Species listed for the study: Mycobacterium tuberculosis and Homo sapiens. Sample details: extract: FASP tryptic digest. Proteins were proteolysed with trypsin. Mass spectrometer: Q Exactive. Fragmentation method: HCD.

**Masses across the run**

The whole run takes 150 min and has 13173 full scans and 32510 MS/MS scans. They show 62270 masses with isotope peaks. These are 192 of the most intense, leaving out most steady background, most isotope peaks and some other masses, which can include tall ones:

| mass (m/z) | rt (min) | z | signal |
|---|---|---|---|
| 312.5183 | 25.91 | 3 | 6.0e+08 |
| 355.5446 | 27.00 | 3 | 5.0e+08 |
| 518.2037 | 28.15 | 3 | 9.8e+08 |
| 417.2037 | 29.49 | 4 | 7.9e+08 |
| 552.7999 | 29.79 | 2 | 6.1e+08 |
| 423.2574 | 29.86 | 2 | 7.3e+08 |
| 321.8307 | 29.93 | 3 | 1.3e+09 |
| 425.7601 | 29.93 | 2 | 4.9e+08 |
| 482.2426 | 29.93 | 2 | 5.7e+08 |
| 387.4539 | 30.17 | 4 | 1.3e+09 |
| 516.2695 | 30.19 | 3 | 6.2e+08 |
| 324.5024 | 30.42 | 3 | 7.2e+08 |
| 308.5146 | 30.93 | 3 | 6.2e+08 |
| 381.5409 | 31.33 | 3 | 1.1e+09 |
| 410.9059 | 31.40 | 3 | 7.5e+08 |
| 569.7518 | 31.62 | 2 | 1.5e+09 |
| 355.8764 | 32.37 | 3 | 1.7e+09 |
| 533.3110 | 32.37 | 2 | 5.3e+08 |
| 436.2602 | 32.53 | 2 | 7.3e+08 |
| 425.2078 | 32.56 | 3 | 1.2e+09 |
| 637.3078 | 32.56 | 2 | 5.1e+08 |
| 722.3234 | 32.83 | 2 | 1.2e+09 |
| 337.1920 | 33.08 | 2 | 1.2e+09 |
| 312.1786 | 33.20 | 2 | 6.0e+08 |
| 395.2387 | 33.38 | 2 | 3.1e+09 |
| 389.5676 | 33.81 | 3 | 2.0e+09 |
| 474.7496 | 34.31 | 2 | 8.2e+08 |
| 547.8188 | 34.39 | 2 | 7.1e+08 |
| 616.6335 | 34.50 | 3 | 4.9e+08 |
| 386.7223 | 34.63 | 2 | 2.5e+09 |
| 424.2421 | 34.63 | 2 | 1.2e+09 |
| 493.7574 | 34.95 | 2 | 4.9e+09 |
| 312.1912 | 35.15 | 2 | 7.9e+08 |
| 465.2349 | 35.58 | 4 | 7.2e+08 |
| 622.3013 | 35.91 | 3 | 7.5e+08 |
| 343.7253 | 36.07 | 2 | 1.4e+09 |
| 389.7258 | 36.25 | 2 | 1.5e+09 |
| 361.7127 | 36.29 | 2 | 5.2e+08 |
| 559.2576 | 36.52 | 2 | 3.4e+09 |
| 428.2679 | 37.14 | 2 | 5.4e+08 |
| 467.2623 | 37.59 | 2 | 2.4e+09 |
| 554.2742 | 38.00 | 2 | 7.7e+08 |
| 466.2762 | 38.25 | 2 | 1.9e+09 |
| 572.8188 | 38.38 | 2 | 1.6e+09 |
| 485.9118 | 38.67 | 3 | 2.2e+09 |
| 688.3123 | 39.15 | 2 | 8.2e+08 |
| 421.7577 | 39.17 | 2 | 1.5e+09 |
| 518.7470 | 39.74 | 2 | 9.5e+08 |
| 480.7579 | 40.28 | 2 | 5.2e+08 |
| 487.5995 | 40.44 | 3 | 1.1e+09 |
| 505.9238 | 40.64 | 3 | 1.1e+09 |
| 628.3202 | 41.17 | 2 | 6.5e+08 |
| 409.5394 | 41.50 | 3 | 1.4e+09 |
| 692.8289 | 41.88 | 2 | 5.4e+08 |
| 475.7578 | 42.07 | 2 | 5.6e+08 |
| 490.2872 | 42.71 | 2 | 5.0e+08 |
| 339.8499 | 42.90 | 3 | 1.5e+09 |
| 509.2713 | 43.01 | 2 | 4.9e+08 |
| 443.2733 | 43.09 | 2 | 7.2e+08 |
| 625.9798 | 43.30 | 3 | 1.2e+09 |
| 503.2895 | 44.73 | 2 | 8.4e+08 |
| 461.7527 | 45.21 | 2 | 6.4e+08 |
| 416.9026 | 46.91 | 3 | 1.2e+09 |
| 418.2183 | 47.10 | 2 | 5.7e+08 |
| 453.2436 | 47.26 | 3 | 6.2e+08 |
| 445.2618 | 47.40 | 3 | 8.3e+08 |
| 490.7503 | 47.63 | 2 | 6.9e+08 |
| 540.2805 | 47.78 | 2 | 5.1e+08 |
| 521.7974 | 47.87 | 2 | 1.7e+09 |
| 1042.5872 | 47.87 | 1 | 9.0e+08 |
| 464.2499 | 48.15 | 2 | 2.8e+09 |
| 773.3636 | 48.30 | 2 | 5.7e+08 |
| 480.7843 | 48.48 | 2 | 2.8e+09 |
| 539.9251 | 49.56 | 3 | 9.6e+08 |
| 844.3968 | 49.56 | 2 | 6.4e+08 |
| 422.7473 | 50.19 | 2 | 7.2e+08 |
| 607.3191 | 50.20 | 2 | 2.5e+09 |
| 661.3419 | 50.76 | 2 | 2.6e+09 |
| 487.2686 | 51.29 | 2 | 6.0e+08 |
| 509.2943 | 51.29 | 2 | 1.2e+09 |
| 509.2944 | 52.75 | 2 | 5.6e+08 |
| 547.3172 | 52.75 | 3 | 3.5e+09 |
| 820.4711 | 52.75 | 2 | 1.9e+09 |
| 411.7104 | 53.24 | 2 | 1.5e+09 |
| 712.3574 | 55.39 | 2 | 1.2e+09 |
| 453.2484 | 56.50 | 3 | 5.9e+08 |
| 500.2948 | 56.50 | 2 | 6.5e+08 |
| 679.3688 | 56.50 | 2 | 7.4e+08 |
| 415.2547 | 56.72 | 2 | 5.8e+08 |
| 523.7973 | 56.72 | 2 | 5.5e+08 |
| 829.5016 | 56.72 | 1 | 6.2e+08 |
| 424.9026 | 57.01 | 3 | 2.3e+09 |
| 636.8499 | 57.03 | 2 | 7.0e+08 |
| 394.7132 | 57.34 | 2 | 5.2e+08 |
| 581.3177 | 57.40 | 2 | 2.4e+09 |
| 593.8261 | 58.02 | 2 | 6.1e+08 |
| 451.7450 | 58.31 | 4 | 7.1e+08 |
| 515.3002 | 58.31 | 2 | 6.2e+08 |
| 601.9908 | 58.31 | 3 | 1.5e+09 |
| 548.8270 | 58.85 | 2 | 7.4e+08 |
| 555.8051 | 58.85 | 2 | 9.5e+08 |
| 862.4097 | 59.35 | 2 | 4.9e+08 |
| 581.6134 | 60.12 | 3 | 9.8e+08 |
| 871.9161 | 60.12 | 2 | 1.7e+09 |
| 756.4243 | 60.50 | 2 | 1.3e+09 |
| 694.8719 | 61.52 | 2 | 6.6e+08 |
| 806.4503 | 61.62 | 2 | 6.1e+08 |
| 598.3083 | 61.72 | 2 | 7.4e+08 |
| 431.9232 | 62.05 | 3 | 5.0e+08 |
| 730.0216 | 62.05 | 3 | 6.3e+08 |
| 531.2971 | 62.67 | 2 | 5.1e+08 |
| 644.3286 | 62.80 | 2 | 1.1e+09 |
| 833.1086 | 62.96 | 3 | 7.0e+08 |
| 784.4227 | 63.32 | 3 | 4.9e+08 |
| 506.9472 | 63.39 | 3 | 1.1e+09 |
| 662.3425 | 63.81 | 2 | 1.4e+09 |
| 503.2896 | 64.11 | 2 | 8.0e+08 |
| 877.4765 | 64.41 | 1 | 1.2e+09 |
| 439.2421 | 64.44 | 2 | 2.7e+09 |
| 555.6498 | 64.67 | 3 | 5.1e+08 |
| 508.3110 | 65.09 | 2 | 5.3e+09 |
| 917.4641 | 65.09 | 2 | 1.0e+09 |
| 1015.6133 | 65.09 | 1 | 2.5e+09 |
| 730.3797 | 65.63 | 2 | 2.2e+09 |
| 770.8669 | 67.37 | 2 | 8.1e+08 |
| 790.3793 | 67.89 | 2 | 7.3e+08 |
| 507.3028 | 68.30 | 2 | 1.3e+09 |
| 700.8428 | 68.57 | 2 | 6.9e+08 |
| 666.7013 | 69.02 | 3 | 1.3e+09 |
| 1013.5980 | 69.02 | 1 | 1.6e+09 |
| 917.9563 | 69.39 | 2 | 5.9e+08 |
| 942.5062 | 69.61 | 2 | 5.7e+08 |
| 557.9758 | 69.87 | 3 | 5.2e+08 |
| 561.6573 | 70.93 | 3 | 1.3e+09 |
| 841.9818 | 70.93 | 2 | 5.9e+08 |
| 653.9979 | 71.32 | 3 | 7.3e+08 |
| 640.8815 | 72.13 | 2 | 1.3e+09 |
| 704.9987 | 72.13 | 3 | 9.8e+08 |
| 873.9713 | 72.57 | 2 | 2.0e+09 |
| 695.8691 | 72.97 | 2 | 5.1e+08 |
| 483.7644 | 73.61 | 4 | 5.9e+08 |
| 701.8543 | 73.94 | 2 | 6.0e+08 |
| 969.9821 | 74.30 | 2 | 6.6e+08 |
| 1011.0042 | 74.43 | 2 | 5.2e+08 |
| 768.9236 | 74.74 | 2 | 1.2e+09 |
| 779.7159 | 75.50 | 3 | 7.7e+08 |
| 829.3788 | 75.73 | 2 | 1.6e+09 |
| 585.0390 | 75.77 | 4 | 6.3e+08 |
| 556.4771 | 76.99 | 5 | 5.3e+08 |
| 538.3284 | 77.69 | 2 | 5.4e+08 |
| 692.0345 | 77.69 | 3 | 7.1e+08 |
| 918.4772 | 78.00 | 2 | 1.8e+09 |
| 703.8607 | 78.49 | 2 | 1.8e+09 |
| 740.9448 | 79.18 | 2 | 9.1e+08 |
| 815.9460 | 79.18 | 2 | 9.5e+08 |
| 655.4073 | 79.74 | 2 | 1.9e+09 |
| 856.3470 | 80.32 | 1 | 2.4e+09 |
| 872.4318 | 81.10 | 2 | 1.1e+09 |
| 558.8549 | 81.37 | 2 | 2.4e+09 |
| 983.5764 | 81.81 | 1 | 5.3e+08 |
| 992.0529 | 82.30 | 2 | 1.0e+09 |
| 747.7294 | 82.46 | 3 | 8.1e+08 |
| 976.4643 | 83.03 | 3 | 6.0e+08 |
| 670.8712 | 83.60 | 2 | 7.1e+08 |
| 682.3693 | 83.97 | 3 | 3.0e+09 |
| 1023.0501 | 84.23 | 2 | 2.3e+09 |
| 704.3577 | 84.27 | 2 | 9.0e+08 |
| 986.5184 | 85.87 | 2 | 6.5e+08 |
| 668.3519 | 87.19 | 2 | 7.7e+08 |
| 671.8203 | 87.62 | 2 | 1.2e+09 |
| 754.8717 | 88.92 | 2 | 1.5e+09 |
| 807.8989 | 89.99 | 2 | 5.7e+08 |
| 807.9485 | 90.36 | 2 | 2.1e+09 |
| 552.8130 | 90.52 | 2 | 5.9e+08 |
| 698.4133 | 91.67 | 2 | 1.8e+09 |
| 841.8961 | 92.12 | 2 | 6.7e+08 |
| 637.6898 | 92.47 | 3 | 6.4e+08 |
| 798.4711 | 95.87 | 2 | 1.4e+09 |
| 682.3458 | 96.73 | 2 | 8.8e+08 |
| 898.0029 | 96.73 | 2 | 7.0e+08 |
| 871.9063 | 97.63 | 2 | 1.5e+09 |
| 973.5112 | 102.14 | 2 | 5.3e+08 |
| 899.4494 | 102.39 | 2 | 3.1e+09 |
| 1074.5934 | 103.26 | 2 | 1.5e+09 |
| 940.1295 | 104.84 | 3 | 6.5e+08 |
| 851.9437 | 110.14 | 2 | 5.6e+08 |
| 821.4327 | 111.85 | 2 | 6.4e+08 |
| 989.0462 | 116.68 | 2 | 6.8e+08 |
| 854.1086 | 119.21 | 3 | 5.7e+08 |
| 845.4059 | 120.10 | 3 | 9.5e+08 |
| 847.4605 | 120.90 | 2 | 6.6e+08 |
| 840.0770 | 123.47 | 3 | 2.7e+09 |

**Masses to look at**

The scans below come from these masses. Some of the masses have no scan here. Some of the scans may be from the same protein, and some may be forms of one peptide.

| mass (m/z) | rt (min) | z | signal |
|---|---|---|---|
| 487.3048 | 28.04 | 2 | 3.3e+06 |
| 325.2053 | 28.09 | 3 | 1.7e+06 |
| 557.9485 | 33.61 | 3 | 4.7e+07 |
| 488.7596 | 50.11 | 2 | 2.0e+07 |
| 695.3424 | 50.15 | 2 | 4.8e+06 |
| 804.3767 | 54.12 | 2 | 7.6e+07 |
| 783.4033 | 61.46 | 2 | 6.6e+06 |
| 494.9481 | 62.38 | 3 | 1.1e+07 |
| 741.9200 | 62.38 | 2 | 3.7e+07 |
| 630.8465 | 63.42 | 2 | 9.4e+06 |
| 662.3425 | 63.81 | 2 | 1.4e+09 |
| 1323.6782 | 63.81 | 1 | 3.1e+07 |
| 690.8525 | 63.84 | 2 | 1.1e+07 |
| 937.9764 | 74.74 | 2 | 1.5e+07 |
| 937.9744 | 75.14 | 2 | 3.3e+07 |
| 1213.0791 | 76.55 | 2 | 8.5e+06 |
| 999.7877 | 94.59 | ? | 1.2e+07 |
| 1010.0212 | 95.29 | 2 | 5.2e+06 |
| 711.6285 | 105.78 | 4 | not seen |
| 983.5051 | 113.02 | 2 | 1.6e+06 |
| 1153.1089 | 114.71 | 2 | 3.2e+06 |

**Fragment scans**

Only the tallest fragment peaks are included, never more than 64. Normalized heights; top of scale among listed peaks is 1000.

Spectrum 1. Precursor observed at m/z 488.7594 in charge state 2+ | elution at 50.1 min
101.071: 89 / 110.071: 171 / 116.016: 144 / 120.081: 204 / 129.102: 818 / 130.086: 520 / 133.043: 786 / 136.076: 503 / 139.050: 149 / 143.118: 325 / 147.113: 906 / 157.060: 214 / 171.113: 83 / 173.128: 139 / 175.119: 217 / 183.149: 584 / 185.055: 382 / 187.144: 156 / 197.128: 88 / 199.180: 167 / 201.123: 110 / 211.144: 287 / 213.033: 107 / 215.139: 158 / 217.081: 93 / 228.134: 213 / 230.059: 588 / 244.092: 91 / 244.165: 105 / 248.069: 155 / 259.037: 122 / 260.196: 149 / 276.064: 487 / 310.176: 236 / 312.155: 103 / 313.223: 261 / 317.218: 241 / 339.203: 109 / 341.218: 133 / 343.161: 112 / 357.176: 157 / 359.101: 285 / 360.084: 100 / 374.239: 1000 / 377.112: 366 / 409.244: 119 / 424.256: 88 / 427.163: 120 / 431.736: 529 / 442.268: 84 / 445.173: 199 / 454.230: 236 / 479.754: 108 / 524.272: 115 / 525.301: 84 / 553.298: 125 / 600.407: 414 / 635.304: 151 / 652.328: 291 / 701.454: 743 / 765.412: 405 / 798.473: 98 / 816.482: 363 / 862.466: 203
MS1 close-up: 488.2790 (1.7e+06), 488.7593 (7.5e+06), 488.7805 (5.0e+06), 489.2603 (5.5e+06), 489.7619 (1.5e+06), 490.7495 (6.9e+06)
Potential peptides:
* C(+57.02)DTLLGGIK [99%]
Peak annotations:
ion	m/z
y1-H2O	129.102
y1-NH3	130.086
a1	133.043
y1	147.113
int. LGG	228.134
y5²⁺	244.165
a2	248.069
y2	260.196
b2	276.064
y3	317.218
int. LLGG	341.218
b3-H2O	359.101
y4	374.239
b3	377.112
prec-H2O²⁺	479.754
y6	600.407
y7	701.454
y8-H2O	798.473
y8	816.482

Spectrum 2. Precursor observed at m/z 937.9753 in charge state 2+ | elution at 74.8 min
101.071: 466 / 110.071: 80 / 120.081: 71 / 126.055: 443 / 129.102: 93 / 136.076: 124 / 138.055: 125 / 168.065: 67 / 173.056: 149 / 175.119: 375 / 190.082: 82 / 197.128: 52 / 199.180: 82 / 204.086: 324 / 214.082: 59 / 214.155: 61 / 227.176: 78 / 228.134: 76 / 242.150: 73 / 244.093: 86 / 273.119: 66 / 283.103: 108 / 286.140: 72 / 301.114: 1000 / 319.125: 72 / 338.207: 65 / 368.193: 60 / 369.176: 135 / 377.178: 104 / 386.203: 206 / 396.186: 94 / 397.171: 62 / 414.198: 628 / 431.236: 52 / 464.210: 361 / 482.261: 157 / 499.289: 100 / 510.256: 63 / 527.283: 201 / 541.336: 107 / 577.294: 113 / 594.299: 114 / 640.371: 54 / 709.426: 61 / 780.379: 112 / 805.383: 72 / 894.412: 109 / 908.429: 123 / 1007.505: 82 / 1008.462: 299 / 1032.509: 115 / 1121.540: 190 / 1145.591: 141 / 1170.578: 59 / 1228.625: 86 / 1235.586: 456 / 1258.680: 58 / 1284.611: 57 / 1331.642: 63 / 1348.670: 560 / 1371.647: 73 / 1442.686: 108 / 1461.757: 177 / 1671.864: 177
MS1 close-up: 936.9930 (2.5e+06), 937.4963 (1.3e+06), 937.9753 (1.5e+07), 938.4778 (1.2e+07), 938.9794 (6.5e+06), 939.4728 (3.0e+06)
Potential peptides:
* GDQLILNLNN(+203.08)ISSDR [85%]
* GDQLILNLN(+203.08)NISSDR [5%]
Positional isomers that this scan does not fully resolve.
Peak annotations under the best match:
ion	m/z
imm Q	101.071
b2	173.056
y1	175.119
int. LI-CO	199.180
int. QL-CO	214.155
int. LI	227.176
int. LN	228.134
int. QL	242.150
int. DQ	244.093
a3	273.119
b3-H2O	283.103
b3	301.114
y3	377.178
a4	386.203
b4-H2O	396.186
b4-NH3	397.171
b4	414.198
y4	464.210
a5	499.289
b5-NH3	510.256
b5	527.283
y5	577.294
b6	640.371
y6	894.412
y7	1008.462
y8	1121.540
y9	1235.586
y10-NH3	1331.642
y10	1348.670
y11	1461.757

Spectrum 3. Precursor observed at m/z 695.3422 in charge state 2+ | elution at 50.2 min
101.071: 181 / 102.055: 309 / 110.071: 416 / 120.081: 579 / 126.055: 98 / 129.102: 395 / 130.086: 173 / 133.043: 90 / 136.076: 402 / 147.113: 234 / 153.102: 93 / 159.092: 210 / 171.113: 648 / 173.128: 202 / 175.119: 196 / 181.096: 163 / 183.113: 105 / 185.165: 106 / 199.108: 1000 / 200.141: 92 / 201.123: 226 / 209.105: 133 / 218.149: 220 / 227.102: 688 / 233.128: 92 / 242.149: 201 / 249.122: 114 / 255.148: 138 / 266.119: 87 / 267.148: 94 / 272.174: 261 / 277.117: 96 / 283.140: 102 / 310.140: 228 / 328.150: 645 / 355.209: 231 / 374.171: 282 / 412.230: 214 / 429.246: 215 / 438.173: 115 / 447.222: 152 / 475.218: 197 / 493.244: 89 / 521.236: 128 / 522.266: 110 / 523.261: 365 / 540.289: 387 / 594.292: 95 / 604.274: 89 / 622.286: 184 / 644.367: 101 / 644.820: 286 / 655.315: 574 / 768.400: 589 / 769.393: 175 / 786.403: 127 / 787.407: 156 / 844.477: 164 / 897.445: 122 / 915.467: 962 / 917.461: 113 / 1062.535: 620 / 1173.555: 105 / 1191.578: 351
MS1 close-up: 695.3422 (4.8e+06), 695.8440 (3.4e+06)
Potential peptides:
* TPEFFIDQGHAK [99%]
Peak annotations:
ion	m/z
imm Q	101.071
imm E	102.055
imm H	110.071
imm F	120.081
y1-H2O	129.102
y1-NH3	130.086
y1	147.113
a2	171.113
b2-H2O	181.096
b2	199.108
y2-H2O	200.141
y2-NH3	201.123
int. HA	209.105
y2	218.149
int. PE	227.102
int. EF-CO	249.122
int. EF	277.117
b3-H2O	310.140
b3	328.150
y3	355.209
int. PEF	374.171
y4	412.230
int. DQGH	438.173
a4	447.222
b4	475.218
int. PEFF	521.236
y5-NH3	523.261
y5	540.289
a5	594.292
b5-H2O	604.274
b5	622.286
y11²⁺	644.820
y6	655.315
y7	768.400
y8	915.467
y9	1062.535
y10	1191.578

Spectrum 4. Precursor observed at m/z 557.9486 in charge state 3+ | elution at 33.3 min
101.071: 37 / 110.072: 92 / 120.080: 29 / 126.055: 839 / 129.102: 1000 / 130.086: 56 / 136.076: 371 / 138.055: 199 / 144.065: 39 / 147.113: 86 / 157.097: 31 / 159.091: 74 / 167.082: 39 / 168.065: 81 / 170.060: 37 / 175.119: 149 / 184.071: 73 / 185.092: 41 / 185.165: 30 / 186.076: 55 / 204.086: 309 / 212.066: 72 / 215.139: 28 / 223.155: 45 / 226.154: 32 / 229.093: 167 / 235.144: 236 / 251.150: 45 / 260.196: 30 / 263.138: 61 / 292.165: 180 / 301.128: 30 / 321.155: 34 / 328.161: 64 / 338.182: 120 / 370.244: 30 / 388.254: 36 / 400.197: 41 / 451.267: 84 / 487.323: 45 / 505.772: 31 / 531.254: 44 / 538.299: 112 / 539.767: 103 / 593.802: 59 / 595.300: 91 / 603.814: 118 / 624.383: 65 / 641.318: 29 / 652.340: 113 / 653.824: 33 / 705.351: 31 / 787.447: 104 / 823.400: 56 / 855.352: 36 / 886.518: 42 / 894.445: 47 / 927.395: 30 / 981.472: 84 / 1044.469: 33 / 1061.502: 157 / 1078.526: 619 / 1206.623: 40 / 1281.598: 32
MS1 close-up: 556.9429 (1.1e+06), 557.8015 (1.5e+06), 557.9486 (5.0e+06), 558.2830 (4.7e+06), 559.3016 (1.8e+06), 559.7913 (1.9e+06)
Potential peptides: none found

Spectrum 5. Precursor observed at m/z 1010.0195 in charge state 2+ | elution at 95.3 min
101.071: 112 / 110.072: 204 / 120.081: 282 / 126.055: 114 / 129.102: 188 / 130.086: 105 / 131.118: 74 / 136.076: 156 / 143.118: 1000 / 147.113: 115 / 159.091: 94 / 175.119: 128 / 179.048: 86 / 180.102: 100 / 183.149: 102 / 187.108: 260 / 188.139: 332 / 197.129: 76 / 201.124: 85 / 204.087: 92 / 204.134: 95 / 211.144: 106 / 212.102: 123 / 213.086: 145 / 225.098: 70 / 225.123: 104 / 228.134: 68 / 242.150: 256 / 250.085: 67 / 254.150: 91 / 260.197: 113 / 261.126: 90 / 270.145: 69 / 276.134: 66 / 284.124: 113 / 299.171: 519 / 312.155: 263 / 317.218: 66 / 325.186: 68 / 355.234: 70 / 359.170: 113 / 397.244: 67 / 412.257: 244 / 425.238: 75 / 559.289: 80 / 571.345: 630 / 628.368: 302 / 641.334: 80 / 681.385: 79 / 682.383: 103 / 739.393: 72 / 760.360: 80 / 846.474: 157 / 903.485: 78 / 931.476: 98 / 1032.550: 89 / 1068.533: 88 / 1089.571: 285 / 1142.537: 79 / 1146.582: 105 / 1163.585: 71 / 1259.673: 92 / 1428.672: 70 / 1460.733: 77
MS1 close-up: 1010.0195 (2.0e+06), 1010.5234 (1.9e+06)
Potential peptides:
* (+57.02)-IQLM(+15.99)NSGIGWFQPDVLK [70%]
Peak annotations:
ion	m/z
imm Q	101.071
imm F	120.081
y1-H2O	129.102
y1-NH3	130.086
a1	143.118
y1	147.113
imm W	159.091
int. PD	213.086
int. GIG	228.134
int. QL	242.150
y2	260.197
int. LM(+15.99)	261.126
int. FQ	276.134
b2	299.171
int. PDV	312.155
b3	412.257
int. PDVL	425.238
b4	559.289
y5	571.345
y6-H2O	681.385
y6-NH3	682.383
b6	760.360
y7	846.474
y8	1032.550
y9	1089.571
y11	1259.673
y13	1460.733

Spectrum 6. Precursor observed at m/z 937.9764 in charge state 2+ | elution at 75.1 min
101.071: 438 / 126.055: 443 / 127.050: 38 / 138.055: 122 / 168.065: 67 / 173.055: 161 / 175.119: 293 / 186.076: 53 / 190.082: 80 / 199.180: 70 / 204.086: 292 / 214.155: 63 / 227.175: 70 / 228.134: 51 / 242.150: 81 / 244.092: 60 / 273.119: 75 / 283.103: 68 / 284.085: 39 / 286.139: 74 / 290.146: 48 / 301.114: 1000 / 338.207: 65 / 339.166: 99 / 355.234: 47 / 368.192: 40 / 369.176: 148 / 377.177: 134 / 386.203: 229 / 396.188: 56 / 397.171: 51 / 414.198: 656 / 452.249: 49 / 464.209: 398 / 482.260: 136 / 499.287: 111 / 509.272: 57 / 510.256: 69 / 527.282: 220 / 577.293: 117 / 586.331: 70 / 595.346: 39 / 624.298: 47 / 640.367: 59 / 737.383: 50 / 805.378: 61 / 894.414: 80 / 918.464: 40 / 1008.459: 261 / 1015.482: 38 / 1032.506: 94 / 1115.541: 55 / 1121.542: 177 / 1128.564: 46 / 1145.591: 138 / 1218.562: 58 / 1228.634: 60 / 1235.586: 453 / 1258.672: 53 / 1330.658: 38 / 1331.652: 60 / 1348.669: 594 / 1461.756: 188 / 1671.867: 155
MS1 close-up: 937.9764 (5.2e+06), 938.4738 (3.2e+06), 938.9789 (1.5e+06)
The same precursor as scan 2 and at about the same time. Shared peaks include scan 2's y4, y5, y6, y7, y8, y9, y10 and y11.
Potential peptides:
* GDQLILNLNN(+203.08)ISSDR [85%]
Peak annotations:
ion	m/z
imm Q	101.071
b2	173.055
y1	175.119
int. LI-CO	199.180
int. QL-CO	214.155
int. LI	227.175
int. LN	228.134
int. QL	242.150
int. DQ	244.092
a3	273.119
b3-H2O	283.103
b3-NH3	284.085
y2	290.146
b3	301.114
int. QLI	355.234
y3	377.177
a4	386.203
b4-H2O	396.188
b4-NH3	397.171
b4	414.198
y4	464.209
a5	499.287
b5-H2O	509.272
b5-NH3	510.256
b5	527.282
y5	577.293
b6	640.367
b7-NH3	737.383
y6	894.414
y7	1008.459
y8	1121.542
y9-NH3	1218.562
y9	1235.586
y10-H2O	1330.658
y10-NH3	1331.652
y10	1348.669
y11	1461.756

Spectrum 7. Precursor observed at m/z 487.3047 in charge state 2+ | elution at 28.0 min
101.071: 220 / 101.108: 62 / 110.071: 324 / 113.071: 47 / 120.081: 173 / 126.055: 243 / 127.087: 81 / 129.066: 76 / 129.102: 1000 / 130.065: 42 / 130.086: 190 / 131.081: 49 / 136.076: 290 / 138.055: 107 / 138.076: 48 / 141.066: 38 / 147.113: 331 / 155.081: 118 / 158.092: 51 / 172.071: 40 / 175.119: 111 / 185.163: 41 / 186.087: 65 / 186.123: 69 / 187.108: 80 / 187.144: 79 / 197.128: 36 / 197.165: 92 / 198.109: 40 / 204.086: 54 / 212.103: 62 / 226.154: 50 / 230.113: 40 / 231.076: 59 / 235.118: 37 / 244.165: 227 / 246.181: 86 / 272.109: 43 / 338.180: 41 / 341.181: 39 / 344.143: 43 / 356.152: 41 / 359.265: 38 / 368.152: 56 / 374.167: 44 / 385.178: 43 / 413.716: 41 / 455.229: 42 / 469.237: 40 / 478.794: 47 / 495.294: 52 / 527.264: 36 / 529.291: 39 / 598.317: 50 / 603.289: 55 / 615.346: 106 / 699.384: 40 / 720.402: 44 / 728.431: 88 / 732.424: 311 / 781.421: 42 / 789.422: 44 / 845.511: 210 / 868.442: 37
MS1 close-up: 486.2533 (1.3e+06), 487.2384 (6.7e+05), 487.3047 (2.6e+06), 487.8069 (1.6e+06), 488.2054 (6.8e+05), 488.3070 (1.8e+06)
Potential peptides:
* KLGSTQIVK [99%]
Peak annotations:
ion	m/z
imm Q	101.071
a1	101.108
y1-H2O	129.102
y1-NH3	130.086
y1	147.113
y4²⁺	244.165
y2	246.181
y3	359.265
int. GSTQ	374.167
prec-NH3²⁺	478.794
b6-NH3	598.317
b6	615.346
b7	728.431
y7	732.424
y8	845.511

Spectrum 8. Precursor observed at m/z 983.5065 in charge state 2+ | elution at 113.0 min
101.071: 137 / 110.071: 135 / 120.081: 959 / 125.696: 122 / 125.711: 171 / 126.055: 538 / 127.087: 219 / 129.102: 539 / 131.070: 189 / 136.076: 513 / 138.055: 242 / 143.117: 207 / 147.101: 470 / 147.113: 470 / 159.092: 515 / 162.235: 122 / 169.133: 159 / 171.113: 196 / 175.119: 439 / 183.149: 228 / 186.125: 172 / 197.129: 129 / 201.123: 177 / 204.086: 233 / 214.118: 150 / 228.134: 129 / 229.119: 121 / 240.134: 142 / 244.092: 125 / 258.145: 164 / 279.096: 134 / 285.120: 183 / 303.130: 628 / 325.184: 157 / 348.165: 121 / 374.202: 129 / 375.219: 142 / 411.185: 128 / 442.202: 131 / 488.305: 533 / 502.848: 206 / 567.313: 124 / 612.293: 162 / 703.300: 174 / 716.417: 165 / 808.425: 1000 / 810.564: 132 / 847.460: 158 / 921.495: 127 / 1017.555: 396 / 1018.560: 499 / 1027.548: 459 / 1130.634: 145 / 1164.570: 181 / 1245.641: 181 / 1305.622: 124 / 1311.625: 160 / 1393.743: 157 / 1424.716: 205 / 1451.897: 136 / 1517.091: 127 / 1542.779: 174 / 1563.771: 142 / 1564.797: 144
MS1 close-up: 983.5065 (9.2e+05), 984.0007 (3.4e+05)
Potential peptides:
* TSNVGNFDIGLMEVLVEK as its M+1 isotope [80%]
* TSNVGN(+0.98)FDIGLMEVLVEK [5%]
The extra dalton could be deamidation or an isotope peak.
Peak annotations under the best match:
ion	m/z
imm F	120.081
y1-H2O	129.102
y1	147.113
y2-H2O	258.145
b3-H2O	285.120
b3	303.130
y3	375.219
y4	488.305
b7-NH3	703.300
y6	716.417
y7	847.460
y9	1017.555
y9 13C	1018.560
y10	1130.634

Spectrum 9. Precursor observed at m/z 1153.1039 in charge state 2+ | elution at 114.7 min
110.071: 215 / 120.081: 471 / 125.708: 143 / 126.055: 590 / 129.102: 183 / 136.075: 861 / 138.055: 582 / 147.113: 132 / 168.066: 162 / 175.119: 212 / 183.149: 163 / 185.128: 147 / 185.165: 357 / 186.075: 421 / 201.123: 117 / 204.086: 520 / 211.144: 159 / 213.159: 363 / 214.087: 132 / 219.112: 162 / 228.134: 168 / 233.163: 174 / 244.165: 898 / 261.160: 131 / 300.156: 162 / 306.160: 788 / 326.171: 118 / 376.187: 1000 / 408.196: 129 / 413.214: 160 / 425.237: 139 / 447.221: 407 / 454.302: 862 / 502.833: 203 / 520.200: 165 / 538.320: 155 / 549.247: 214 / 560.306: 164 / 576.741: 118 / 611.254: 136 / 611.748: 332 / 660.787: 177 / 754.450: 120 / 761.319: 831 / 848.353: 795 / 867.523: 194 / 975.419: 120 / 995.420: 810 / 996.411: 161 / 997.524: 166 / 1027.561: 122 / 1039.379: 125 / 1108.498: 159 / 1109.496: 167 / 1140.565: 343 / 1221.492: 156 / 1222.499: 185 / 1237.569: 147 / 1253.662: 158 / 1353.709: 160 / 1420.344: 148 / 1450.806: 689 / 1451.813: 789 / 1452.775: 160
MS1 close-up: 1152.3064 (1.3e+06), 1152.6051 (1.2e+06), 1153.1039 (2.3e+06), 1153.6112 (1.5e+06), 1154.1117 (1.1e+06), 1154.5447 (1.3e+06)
Potential peptides:
* IFDLAFM(+15.99)PAMNAVLGSGVPLPK as its M+1 isotope [65%]
* IFDLAFM(+15.99)PAMN(+0.98)AVLGSGVPLPK [25%]
The extra dalton could be deamidation or an isotope peak.
Peak annotations under the best match:
ion	m/z
imm F	120.081
y1-H2O	129.102
y1	147.113
a2	233.163
y2	244.165
b2	261.160
int. DLA	300.156
b3	376.187
int. FDLA	447.221
y4	454.302
b5	560.306
y8	754.450
y9	867.523
y15	1450.806
y15 13C	1451.813

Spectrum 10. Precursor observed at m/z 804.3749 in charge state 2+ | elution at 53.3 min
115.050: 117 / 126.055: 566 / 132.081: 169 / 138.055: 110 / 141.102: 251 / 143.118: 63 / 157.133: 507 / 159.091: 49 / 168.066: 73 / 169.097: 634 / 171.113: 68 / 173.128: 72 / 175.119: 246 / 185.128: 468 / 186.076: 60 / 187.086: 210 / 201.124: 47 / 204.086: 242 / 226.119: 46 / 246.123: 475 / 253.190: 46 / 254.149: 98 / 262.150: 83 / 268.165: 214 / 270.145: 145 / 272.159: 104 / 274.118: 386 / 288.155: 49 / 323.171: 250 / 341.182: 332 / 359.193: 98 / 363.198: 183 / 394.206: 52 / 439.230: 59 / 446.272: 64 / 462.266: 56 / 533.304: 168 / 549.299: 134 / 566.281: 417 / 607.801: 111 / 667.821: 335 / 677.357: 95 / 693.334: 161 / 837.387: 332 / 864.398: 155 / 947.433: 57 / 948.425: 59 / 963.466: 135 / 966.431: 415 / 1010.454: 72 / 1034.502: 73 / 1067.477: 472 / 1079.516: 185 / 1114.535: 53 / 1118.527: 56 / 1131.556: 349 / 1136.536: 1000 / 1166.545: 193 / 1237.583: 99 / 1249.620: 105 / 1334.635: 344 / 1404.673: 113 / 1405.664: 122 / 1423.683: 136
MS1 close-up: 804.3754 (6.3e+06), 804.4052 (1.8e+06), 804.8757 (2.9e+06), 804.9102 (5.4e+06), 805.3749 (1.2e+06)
Potential peptides:
* SWPAVGN(+203.08)C(+57.02)SSALR [90%]
Peak annotations:
ion	m/z
imm W	159.091
y1	175.119
a2	246.123
int. SAL-H2O	254.149
int. PAV	268.165
int. SAL	272.159
b2	274.118
int. SSAL	359.193
y4	446.272
y5	533.304
y11²⁺	667.821
y6	693.334
y7	1010.454
y8	1067.477
y9	1166.545
y10	1237.583
y11	1334.635

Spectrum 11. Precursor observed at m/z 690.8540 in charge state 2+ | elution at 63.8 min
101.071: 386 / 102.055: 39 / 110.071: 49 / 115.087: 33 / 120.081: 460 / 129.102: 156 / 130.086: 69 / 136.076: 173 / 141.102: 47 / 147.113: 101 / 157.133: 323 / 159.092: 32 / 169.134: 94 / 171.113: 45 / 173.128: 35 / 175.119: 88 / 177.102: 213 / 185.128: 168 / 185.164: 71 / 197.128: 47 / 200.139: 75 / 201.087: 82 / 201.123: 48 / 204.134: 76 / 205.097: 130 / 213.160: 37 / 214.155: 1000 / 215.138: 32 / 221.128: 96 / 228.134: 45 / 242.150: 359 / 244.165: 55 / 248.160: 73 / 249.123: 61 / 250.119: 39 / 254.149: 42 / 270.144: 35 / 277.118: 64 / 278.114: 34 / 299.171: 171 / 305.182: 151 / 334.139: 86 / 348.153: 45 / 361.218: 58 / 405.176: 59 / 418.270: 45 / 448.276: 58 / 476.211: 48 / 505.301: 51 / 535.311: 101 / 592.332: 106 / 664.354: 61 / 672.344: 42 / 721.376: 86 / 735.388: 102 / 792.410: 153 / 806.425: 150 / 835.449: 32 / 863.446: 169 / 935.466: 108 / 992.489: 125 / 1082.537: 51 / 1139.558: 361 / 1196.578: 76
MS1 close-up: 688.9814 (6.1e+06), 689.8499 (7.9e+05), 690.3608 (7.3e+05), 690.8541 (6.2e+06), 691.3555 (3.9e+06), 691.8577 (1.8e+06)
Potential peptides:
* (+57.02)-ALGFEAAESSLTK [30%]
* ALGFEAAE(+57.02)SSLTK [20%]
* ALGFE(+57.02)AAESSLTK [10%]
Positional isomers that this scan does not fully resolve.
Peak annotations under the best match:
ion	m/z
a1	101.071
imm E	102.055
imm F	120.081
y1-H2O	129.102
y1-NH3	130.086
y1	147.113
int. LG	171.113
int. SL-CO	173.128
int. GF-CO	177.102
int. LT-H2O	197.128
int. EA	201.087
int. SL	201.123
int. GF	205.097
a2	214.155
int. LT	215.138
b2	242.150
y2	248.160
int. FE-CO	249.123
int. FE	277.118
b3	299.171
int. GFE	334.139
int. FEA	348.153
int. GFEA	405.176
y4	448.276
y5	535.311
y6	664.354
y7	735.388
y8	806.425
y9	935.466
y10	1082.537
y11	1139.558

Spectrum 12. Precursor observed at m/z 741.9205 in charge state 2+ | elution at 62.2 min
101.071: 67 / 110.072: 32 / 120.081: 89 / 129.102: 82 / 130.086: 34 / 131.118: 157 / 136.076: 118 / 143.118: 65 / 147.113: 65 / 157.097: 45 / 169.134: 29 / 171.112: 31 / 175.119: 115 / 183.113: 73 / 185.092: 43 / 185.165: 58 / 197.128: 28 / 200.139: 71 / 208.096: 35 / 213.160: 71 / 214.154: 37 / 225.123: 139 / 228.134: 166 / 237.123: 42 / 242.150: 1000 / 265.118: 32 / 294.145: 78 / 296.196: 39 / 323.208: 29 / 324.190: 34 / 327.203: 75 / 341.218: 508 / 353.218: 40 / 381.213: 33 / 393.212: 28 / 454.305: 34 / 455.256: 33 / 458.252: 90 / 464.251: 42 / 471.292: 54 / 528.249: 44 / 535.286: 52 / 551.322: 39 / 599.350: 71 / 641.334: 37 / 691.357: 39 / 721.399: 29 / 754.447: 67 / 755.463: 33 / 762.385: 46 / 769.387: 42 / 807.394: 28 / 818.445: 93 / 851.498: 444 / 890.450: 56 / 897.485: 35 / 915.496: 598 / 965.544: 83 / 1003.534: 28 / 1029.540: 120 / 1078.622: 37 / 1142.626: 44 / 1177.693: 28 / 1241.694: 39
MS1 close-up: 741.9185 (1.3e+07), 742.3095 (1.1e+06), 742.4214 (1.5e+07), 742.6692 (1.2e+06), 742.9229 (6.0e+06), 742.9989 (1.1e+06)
Potential peptides:
* IQVLNPPSVM(+15.99)LQK [99%]
Peak annotations:
ion	m/z
imm Q	101.071
y1-H2O	129.102
y1-NH3	130.086
y1	147.113
int. PS-CO	157.097
int. PS	185.092
int. VL-CO	185.165
int. QV-CO	200.139
int. VL	213.160
a2	214.154
b2-NH3	225.123
int. QV	228.134
b2	242.150
b3-H2O	323.208
b3-NH3	324.190
int. VLN	327.203
b3	341.218
int. PPSV	381.213
b4	454.305
y8²⁺	458.252
y4-CH4SO	471.292
int. PPSVM(+15.99)	528.249
y4	535.286
b5-NH3	551.322
int. PPSVM(+15.99)L	641.334
y7-CH4SO	754.447
y7	818.445
y8-CH4SO	851.498
y8-H2O	897.485
y8	915.496
y9-CH4SO	965.544
y9	1029.540
y10-CH4SO	1078.622
y10	1142.626
y11-CH4SO	1177.693
y11	1241.694

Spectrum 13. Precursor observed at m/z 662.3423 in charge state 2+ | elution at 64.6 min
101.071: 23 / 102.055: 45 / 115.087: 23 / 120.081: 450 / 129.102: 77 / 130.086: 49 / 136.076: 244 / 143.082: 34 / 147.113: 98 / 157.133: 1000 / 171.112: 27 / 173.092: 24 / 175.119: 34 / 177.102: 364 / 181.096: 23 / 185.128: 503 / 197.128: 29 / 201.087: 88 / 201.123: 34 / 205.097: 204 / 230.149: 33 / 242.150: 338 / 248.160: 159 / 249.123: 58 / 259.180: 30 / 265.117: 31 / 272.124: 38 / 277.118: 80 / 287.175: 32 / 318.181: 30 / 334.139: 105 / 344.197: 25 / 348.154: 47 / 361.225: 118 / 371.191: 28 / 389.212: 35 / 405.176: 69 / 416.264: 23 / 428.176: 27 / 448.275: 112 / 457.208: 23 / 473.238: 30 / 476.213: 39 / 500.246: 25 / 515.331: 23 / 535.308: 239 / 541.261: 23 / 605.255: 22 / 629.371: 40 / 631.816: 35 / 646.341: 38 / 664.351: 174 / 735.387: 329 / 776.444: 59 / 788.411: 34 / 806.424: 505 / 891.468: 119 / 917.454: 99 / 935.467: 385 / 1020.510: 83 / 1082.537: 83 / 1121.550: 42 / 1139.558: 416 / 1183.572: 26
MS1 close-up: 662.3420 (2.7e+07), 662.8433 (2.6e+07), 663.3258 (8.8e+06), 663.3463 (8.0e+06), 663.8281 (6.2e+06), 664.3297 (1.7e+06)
Potential peptides:
* ALGFEAAESSLTK [99%]
Peak annotations:
ion	m/z
imm E	102.055
int. AA-CO	115.087
imm F	120.081
y1-H2O	129.102
y1-NH3	130.086
int. AA	143.082
y1	147.113
a2	157.133
int. LG	171.112
int. EA-CO	173.092
int. GF-CO	177.102
b2	185.128
int. EA	201.087
int. SL	201.123
int. GF	205.097
y2-H2O	230.149
b3	242.150
y2	248.160
int. FE-CO	249.123
int. EAA	272.124
int. FE	277.118
int. LGF	318.181
int. GFE	334.139
int. FEA	348.154
int. GFEA	405.176
y4	448.275
b5-H2O	500.246
y5	535.308
y6-H2O	646.341
y6	664.351
y7	735.387
y8-H2O	788.411
y8	806.424
y9-H2O	917.454
y9	935.467
y10	1082.537
y11-H2O	1121.550
y11	1139.558

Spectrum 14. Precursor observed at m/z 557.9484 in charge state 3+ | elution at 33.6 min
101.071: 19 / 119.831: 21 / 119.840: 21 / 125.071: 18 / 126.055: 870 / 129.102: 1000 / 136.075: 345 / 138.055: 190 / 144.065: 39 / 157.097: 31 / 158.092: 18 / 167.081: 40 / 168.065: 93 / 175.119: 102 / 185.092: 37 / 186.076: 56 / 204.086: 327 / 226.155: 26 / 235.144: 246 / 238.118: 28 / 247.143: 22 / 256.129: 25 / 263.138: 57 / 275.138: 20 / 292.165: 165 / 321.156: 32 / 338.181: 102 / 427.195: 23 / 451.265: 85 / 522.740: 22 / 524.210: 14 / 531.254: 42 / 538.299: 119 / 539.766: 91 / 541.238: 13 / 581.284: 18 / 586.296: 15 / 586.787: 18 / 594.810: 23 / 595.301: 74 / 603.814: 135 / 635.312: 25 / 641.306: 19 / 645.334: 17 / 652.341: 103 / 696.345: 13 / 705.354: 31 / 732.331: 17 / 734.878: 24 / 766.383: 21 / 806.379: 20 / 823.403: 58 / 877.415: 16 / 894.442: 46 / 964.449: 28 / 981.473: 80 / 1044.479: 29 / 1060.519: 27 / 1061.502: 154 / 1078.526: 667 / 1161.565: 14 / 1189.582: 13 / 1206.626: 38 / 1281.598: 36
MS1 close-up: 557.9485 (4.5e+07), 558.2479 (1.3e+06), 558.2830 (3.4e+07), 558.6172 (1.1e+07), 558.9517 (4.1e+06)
Potential peptides: no confident match

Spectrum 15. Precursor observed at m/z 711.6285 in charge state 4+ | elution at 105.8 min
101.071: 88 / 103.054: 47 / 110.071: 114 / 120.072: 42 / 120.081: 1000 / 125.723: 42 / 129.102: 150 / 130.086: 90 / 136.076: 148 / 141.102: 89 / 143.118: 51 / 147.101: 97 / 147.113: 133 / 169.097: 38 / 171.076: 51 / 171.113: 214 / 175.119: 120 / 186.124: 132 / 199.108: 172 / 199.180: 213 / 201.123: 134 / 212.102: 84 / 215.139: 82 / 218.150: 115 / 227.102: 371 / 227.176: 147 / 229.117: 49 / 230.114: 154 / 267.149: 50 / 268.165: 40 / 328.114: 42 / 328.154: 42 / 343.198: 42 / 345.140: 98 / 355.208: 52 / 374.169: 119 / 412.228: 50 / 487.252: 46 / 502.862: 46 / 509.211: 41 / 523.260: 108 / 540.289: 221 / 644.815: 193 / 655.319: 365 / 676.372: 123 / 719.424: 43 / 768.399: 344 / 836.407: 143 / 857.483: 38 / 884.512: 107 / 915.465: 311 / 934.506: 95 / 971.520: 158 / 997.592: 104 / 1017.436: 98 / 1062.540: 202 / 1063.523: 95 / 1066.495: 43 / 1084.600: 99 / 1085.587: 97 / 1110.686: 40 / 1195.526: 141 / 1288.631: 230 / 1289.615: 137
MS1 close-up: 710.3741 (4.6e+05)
Against scan 3, this peptide measures about 1453.82 Da heavier. Shared peaks include scan 3's y3, y4, y5, y6, y7, y8, y9 and y11²⁺.
Potential peptides:
* LGSTQIVK(+57.02)ILTQDTPEFFIDQGHAK [70%]
Peak annotations:
ion	m/z
imm Q	101.071
imm H	110.071
imm F	120.081
y1-H2O	129.102
y1-NH3	130.086
a2	143.118
y1	147.113
b2	171.113
int. TP	199.108
int. IL-CO	199.180
y2-NH3	201.123
int. TQ-H2O	212.102
int. LT	215.139
y2	218.150
int. PE	227.102
int. IL	227.176
int. ID	229.117
int. TQ	230.114
int. TQI	343.198
int. TQD	345.140
y3	355.208
int. PEF	374.169
y4	412.228
b5	487.252
y5-NH3	523.260
y5	540.289
y11²⁺	644.815
y6	655.319
y7	768.399
b8	884.512
y8	915.465
b9	997.592
y9	1062.540
b10	1110.686
y11	1288.631

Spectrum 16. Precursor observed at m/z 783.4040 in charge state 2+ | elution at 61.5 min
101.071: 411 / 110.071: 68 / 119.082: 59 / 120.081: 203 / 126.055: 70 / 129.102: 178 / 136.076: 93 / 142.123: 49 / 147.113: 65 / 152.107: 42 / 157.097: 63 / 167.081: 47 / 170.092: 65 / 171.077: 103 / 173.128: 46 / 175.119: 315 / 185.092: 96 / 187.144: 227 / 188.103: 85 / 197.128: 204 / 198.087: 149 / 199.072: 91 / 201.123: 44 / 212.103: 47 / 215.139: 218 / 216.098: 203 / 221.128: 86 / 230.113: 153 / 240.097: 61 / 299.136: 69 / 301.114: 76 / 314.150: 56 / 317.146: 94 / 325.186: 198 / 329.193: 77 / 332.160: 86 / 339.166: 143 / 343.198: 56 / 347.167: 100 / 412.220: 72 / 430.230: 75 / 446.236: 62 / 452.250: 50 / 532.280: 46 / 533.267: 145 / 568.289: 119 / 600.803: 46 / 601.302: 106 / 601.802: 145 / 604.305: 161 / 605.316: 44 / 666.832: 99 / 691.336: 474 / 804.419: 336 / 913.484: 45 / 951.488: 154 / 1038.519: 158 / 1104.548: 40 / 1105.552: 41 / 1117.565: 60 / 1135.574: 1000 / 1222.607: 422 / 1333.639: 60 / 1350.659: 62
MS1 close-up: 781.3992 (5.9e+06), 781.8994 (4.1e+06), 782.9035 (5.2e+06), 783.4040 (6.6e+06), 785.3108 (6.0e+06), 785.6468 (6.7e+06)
Potential peptides:
* SAALSFSISSRDLPGG as its M+1 isotope [60%]
Peak annotations:
ion	m/z
imm F	120.081
b3-H2O	212.103
b3	230.113
b4-H2O	325.186
b4	343.198
b5-H2O	412.220
b5	430.230
y11²⁺	568.289
y11-H2O	1117.565
y11	1135.574
b12	1222.607

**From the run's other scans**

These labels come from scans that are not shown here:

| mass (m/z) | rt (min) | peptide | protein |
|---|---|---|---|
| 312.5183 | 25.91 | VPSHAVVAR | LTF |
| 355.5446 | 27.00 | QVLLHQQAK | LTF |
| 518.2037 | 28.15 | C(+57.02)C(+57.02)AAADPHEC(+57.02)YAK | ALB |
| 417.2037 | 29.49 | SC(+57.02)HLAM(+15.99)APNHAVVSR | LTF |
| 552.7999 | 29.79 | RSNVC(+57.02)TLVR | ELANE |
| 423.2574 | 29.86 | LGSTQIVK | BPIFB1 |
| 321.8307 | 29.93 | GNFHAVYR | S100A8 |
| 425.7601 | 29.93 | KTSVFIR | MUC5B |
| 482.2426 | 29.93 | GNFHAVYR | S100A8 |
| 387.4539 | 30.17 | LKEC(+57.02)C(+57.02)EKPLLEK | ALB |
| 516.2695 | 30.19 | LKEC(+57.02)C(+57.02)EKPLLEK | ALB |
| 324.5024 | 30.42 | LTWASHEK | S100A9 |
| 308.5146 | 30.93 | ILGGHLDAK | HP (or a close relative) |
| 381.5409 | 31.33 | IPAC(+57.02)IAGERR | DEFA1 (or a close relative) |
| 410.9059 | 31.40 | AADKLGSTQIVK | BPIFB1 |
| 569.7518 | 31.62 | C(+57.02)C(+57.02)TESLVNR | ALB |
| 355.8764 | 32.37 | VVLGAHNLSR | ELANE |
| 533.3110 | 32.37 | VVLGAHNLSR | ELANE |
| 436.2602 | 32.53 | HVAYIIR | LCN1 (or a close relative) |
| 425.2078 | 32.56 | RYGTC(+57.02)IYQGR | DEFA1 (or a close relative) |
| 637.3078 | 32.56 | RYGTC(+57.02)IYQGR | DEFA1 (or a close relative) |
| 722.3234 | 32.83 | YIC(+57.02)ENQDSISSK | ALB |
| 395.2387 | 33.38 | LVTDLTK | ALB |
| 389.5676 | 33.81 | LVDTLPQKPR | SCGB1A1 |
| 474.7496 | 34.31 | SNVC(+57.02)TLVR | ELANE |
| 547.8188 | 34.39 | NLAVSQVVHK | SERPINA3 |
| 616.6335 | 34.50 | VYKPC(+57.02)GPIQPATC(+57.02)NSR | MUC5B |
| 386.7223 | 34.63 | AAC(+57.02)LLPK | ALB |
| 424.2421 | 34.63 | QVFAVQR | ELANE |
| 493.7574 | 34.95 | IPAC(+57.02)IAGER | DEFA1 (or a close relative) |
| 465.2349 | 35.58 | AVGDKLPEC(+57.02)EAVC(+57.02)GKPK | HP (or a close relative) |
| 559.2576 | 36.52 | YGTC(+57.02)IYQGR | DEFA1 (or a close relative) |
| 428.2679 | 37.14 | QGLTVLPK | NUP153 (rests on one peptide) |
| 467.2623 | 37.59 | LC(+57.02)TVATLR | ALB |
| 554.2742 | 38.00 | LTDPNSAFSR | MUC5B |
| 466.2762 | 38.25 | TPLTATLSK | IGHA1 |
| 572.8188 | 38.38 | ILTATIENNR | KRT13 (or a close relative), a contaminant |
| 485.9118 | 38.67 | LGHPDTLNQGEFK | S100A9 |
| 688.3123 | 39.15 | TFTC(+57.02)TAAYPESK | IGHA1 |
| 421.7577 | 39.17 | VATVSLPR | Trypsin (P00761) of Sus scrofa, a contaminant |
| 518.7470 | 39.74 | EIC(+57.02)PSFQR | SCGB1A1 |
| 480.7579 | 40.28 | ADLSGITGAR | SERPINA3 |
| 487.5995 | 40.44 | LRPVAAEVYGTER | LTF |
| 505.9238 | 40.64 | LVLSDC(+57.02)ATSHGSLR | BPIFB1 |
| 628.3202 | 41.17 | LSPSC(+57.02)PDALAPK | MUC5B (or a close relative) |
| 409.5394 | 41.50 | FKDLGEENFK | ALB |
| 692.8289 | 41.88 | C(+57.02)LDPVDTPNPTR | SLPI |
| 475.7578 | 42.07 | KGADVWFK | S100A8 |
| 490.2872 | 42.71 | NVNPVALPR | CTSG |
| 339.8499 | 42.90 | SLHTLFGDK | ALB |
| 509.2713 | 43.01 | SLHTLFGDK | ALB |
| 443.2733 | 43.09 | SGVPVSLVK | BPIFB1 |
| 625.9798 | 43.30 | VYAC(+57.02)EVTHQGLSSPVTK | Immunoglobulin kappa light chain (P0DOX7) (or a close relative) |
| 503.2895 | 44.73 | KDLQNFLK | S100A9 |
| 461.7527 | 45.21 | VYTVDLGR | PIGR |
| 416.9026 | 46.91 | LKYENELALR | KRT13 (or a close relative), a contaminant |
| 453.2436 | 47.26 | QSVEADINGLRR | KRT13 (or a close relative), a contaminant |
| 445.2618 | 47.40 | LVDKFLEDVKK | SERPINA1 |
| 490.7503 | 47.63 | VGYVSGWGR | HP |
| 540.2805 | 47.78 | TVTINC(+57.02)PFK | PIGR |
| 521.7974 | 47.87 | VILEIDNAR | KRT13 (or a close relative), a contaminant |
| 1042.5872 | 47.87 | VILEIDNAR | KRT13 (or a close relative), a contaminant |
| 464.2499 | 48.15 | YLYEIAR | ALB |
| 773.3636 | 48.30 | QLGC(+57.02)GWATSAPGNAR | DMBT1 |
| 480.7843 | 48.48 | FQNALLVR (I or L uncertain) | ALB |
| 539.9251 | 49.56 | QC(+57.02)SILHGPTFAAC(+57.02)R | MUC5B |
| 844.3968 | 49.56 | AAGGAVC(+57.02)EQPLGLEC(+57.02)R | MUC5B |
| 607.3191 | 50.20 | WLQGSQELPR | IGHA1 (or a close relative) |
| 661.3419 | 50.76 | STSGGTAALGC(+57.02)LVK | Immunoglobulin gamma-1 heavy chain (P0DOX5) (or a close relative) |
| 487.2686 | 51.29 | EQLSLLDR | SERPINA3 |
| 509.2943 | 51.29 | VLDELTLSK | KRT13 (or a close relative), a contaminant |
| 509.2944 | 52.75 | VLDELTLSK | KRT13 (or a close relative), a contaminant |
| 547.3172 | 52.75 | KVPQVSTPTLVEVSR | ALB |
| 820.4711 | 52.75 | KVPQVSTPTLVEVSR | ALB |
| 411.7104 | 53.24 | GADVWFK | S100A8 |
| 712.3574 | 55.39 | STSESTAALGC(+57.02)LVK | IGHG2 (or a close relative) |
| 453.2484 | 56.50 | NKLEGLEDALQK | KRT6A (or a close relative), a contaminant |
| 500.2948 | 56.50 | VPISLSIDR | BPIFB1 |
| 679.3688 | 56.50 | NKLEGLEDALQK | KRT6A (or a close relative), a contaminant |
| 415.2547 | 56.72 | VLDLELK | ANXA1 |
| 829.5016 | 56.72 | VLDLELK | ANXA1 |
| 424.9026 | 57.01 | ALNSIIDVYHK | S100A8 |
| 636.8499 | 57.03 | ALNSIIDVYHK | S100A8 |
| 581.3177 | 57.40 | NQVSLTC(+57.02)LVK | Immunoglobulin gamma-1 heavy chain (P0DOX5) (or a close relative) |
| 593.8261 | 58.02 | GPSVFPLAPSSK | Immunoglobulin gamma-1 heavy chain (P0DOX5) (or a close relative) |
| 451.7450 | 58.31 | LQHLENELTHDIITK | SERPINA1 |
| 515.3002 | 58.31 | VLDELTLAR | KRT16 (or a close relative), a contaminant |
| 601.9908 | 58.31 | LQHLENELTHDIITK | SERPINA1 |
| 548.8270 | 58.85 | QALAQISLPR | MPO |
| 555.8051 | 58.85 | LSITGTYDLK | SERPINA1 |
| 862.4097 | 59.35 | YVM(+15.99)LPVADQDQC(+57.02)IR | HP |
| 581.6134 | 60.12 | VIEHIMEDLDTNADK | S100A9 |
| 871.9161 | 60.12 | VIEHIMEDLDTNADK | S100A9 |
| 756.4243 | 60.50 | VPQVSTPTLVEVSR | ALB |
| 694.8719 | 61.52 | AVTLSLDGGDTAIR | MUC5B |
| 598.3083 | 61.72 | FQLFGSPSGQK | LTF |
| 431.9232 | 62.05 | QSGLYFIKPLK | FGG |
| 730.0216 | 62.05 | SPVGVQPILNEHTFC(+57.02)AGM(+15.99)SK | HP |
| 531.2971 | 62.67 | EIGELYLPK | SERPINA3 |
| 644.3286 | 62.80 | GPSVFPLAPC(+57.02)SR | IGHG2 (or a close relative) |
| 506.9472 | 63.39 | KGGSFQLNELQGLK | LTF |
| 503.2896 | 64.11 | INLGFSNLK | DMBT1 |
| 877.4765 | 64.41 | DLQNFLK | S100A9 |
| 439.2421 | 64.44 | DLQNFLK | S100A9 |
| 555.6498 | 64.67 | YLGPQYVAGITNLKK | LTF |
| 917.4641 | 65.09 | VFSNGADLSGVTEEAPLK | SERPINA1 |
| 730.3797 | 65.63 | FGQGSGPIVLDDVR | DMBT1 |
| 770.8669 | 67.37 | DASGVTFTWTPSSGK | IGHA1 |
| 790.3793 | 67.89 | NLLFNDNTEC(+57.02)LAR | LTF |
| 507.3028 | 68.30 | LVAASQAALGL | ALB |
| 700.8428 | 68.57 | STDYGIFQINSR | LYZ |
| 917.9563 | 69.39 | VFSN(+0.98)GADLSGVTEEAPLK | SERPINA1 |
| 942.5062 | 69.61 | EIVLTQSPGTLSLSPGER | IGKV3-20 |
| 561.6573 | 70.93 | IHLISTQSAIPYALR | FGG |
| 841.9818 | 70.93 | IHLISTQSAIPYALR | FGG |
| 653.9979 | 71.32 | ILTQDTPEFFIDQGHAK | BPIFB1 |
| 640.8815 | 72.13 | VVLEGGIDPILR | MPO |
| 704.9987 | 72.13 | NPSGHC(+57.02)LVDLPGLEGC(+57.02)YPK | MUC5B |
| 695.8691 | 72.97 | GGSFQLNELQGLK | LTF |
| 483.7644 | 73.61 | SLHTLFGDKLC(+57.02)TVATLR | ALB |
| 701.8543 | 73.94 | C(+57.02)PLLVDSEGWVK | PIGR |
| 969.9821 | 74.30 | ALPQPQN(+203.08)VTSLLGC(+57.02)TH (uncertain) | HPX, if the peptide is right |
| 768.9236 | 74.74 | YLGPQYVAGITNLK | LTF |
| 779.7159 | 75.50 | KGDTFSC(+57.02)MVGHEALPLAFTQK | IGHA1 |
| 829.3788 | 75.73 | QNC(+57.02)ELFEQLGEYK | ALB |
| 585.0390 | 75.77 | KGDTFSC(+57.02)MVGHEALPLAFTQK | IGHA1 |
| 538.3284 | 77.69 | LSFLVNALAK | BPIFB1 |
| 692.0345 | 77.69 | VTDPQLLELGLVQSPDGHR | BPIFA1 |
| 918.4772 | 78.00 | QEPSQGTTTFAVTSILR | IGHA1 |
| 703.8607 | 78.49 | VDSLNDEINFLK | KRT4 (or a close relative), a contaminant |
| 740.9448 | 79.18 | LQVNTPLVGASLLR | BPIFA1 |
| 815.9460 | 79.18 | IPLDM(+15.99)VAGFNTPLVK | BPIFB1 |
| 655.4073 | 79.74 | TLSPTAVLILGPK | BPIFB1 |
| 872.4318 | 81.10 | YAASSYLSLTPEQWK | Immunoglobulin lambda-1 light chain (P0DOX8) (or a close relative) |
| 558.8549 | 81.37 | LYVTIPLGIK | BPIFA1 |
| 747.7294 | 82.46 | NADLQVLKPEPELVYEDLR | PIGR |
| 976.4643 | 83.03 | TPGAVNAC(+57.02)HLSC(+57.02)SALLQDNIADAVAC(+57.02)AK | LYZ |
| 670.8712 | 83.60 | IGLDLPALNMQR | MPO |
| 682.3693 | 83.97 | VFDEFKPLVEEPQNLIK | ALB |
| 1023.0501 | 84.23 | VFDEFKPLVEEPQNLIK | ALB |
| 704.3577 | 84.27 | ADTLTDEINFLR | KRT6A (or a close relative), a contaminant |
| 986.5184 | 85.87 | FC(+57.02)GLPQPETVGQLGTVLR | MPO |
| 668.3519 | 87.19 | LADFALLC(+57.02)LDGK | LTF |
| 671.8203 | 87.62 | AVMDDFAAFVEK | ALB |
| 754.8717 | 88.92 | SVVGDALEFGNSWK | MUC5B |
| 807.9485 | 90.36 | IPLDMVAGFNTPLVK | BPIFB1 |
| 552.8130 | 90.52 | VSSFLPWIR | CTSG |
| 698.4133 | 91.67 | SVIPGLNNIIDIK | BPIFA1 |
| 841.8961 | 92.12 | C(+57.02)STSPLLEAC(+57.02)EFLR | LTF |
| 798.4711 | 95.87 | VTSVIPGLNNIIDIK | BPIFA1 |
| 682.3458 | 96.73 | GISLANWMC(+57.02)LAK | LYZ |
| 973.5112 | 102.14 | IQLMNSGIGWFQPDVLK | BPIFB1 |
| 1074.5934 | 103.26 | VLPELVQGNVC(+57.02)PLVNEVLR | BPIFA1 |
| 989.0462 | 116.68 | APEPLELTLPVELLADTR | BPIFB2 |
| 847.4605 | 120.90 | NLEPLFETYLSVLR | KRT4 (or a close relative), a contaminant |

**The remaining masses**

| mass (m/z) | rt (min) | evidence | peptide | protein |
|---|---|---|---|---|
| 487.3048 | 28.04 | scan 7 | KLGSTQIVK | BPIFB1 |
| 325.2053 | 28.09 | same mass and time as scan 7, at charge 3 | KLGSTQIVK | BPIFB1 |
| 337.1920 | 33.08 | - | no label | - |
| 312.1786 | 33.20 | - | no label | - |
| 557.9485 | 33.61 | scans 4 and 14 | no label | - |
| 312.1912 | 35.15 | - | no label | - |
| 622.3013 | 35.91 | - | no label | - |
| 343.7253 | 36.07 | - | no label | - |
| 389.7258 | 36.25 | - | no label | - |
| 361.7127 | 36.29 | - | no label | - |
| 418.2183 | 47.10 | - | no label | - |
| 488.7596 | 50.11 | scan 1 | C(+57.02)DTLLGGIK | BPIFB4 |
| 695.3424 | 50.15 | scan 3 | TPEFFIDQGHAK | BPIFB1 |
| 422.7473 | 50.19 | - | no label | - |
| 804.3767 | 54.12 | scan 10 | SWPAVGN(+203.08)C(+57.02)SSALR | HPX |
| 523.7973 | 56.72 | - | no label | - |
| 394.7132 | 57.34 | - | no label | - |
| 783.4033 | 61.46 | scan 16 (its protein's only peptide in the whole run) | SAALSFSISSRDLPGG as its M+1 isotope (uncertain) | Uncharacterized protein (A0A655IYN3), if the peptide is right (rests on one peptide) |
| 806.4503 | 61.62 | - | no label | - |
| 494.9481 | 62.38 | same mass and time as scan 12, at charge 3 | IQVLNPPSVM(+15.99)LQK | BPIFB4 |
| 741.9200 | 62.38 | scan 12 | IQVLNPPSVM(+15.99)LQK | BPIFB4 |
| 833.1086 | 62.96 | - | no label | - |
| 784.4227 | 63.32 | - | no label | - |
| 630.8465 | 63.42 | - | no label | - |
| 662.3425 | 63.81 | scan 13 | ALGFEAAESSLTK | BPIFB1 |
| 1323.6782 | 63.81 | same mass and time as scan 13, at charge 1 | ALGFEAAESSLTK | BPIFB1 |
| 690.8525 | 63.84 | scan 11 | (+57.02)-ALGFEAAESSLTK (only a guess) | BPIFB1, if the peptide is right |
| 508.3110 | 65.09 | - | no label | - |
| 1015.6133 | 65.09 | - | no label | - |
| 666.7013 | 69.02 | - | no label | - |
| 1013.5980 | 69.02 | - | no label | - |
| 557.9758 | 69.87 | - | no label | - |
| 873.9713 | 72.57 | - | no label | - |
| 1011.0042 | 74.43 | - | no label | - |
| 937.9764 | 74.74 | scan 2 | GDQLILNLNN(+203.08)ISSDR (site uncertain) | BPIFB1 |
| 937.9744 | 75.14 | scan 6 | GDQLILNLNN(+203.08)ISSDR | BPIFB1 |
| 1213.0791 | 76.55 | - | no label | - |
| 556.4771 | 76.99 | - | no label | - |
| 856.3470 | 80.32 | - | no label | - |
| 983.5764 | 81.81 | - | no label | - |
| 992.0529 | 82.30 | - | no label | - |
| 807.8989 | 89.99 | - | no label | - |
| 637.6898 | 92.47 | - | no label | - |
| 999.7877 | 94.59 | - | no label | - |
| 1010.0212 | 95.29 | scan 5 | (+57.02)-IQLM(+15.99)NSGIGWFQPDVLK (uncertain) | BPIFB1, if the peptide is right |
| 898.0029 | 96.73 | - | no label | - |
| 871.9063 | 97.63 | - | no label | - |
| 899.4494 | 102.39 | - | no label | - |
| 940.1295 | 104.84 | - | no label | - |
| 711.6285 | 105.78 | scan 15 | LGSTQIVK(+57.02)ILTQDTPEFFIDQGHAK (uncertain) | BPIFB1, if the peptide is right |
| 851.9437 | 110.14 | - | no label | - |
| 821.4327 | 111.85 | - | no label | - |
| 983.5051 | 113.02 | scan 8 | TSNVGNFDIGLMEVLVEK as its M+1 isotope (uncertain) | BPIFB4 |
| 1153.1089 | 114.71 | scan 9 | IFDLAFM(+15.99)PAMNAVLGSGVPLPK as its M+1 isotope (uncertain) | BPIFB4 |
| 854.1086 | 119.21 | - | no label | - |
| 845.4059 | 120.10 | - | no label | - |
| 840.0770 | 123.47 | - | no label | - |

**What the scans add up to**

- Scans 1, 8, 9 and 12: 4 peptides of BPI fold-containing family B member 4 (BPIFB4, P59827). These scans cover residues 295-303, 481-493 and 553-592 of its 614 residues.
- Scans 2, 3, 6, 7 and 13: 4 peptides of BPI fold-containing family B member 1 (BPIFB1, Q8TDL5). These scans cover residues 331-339, 345-356, 392-406 and 453-465 of its 484 residues. Scans 5, 11 and 15 may belong here too.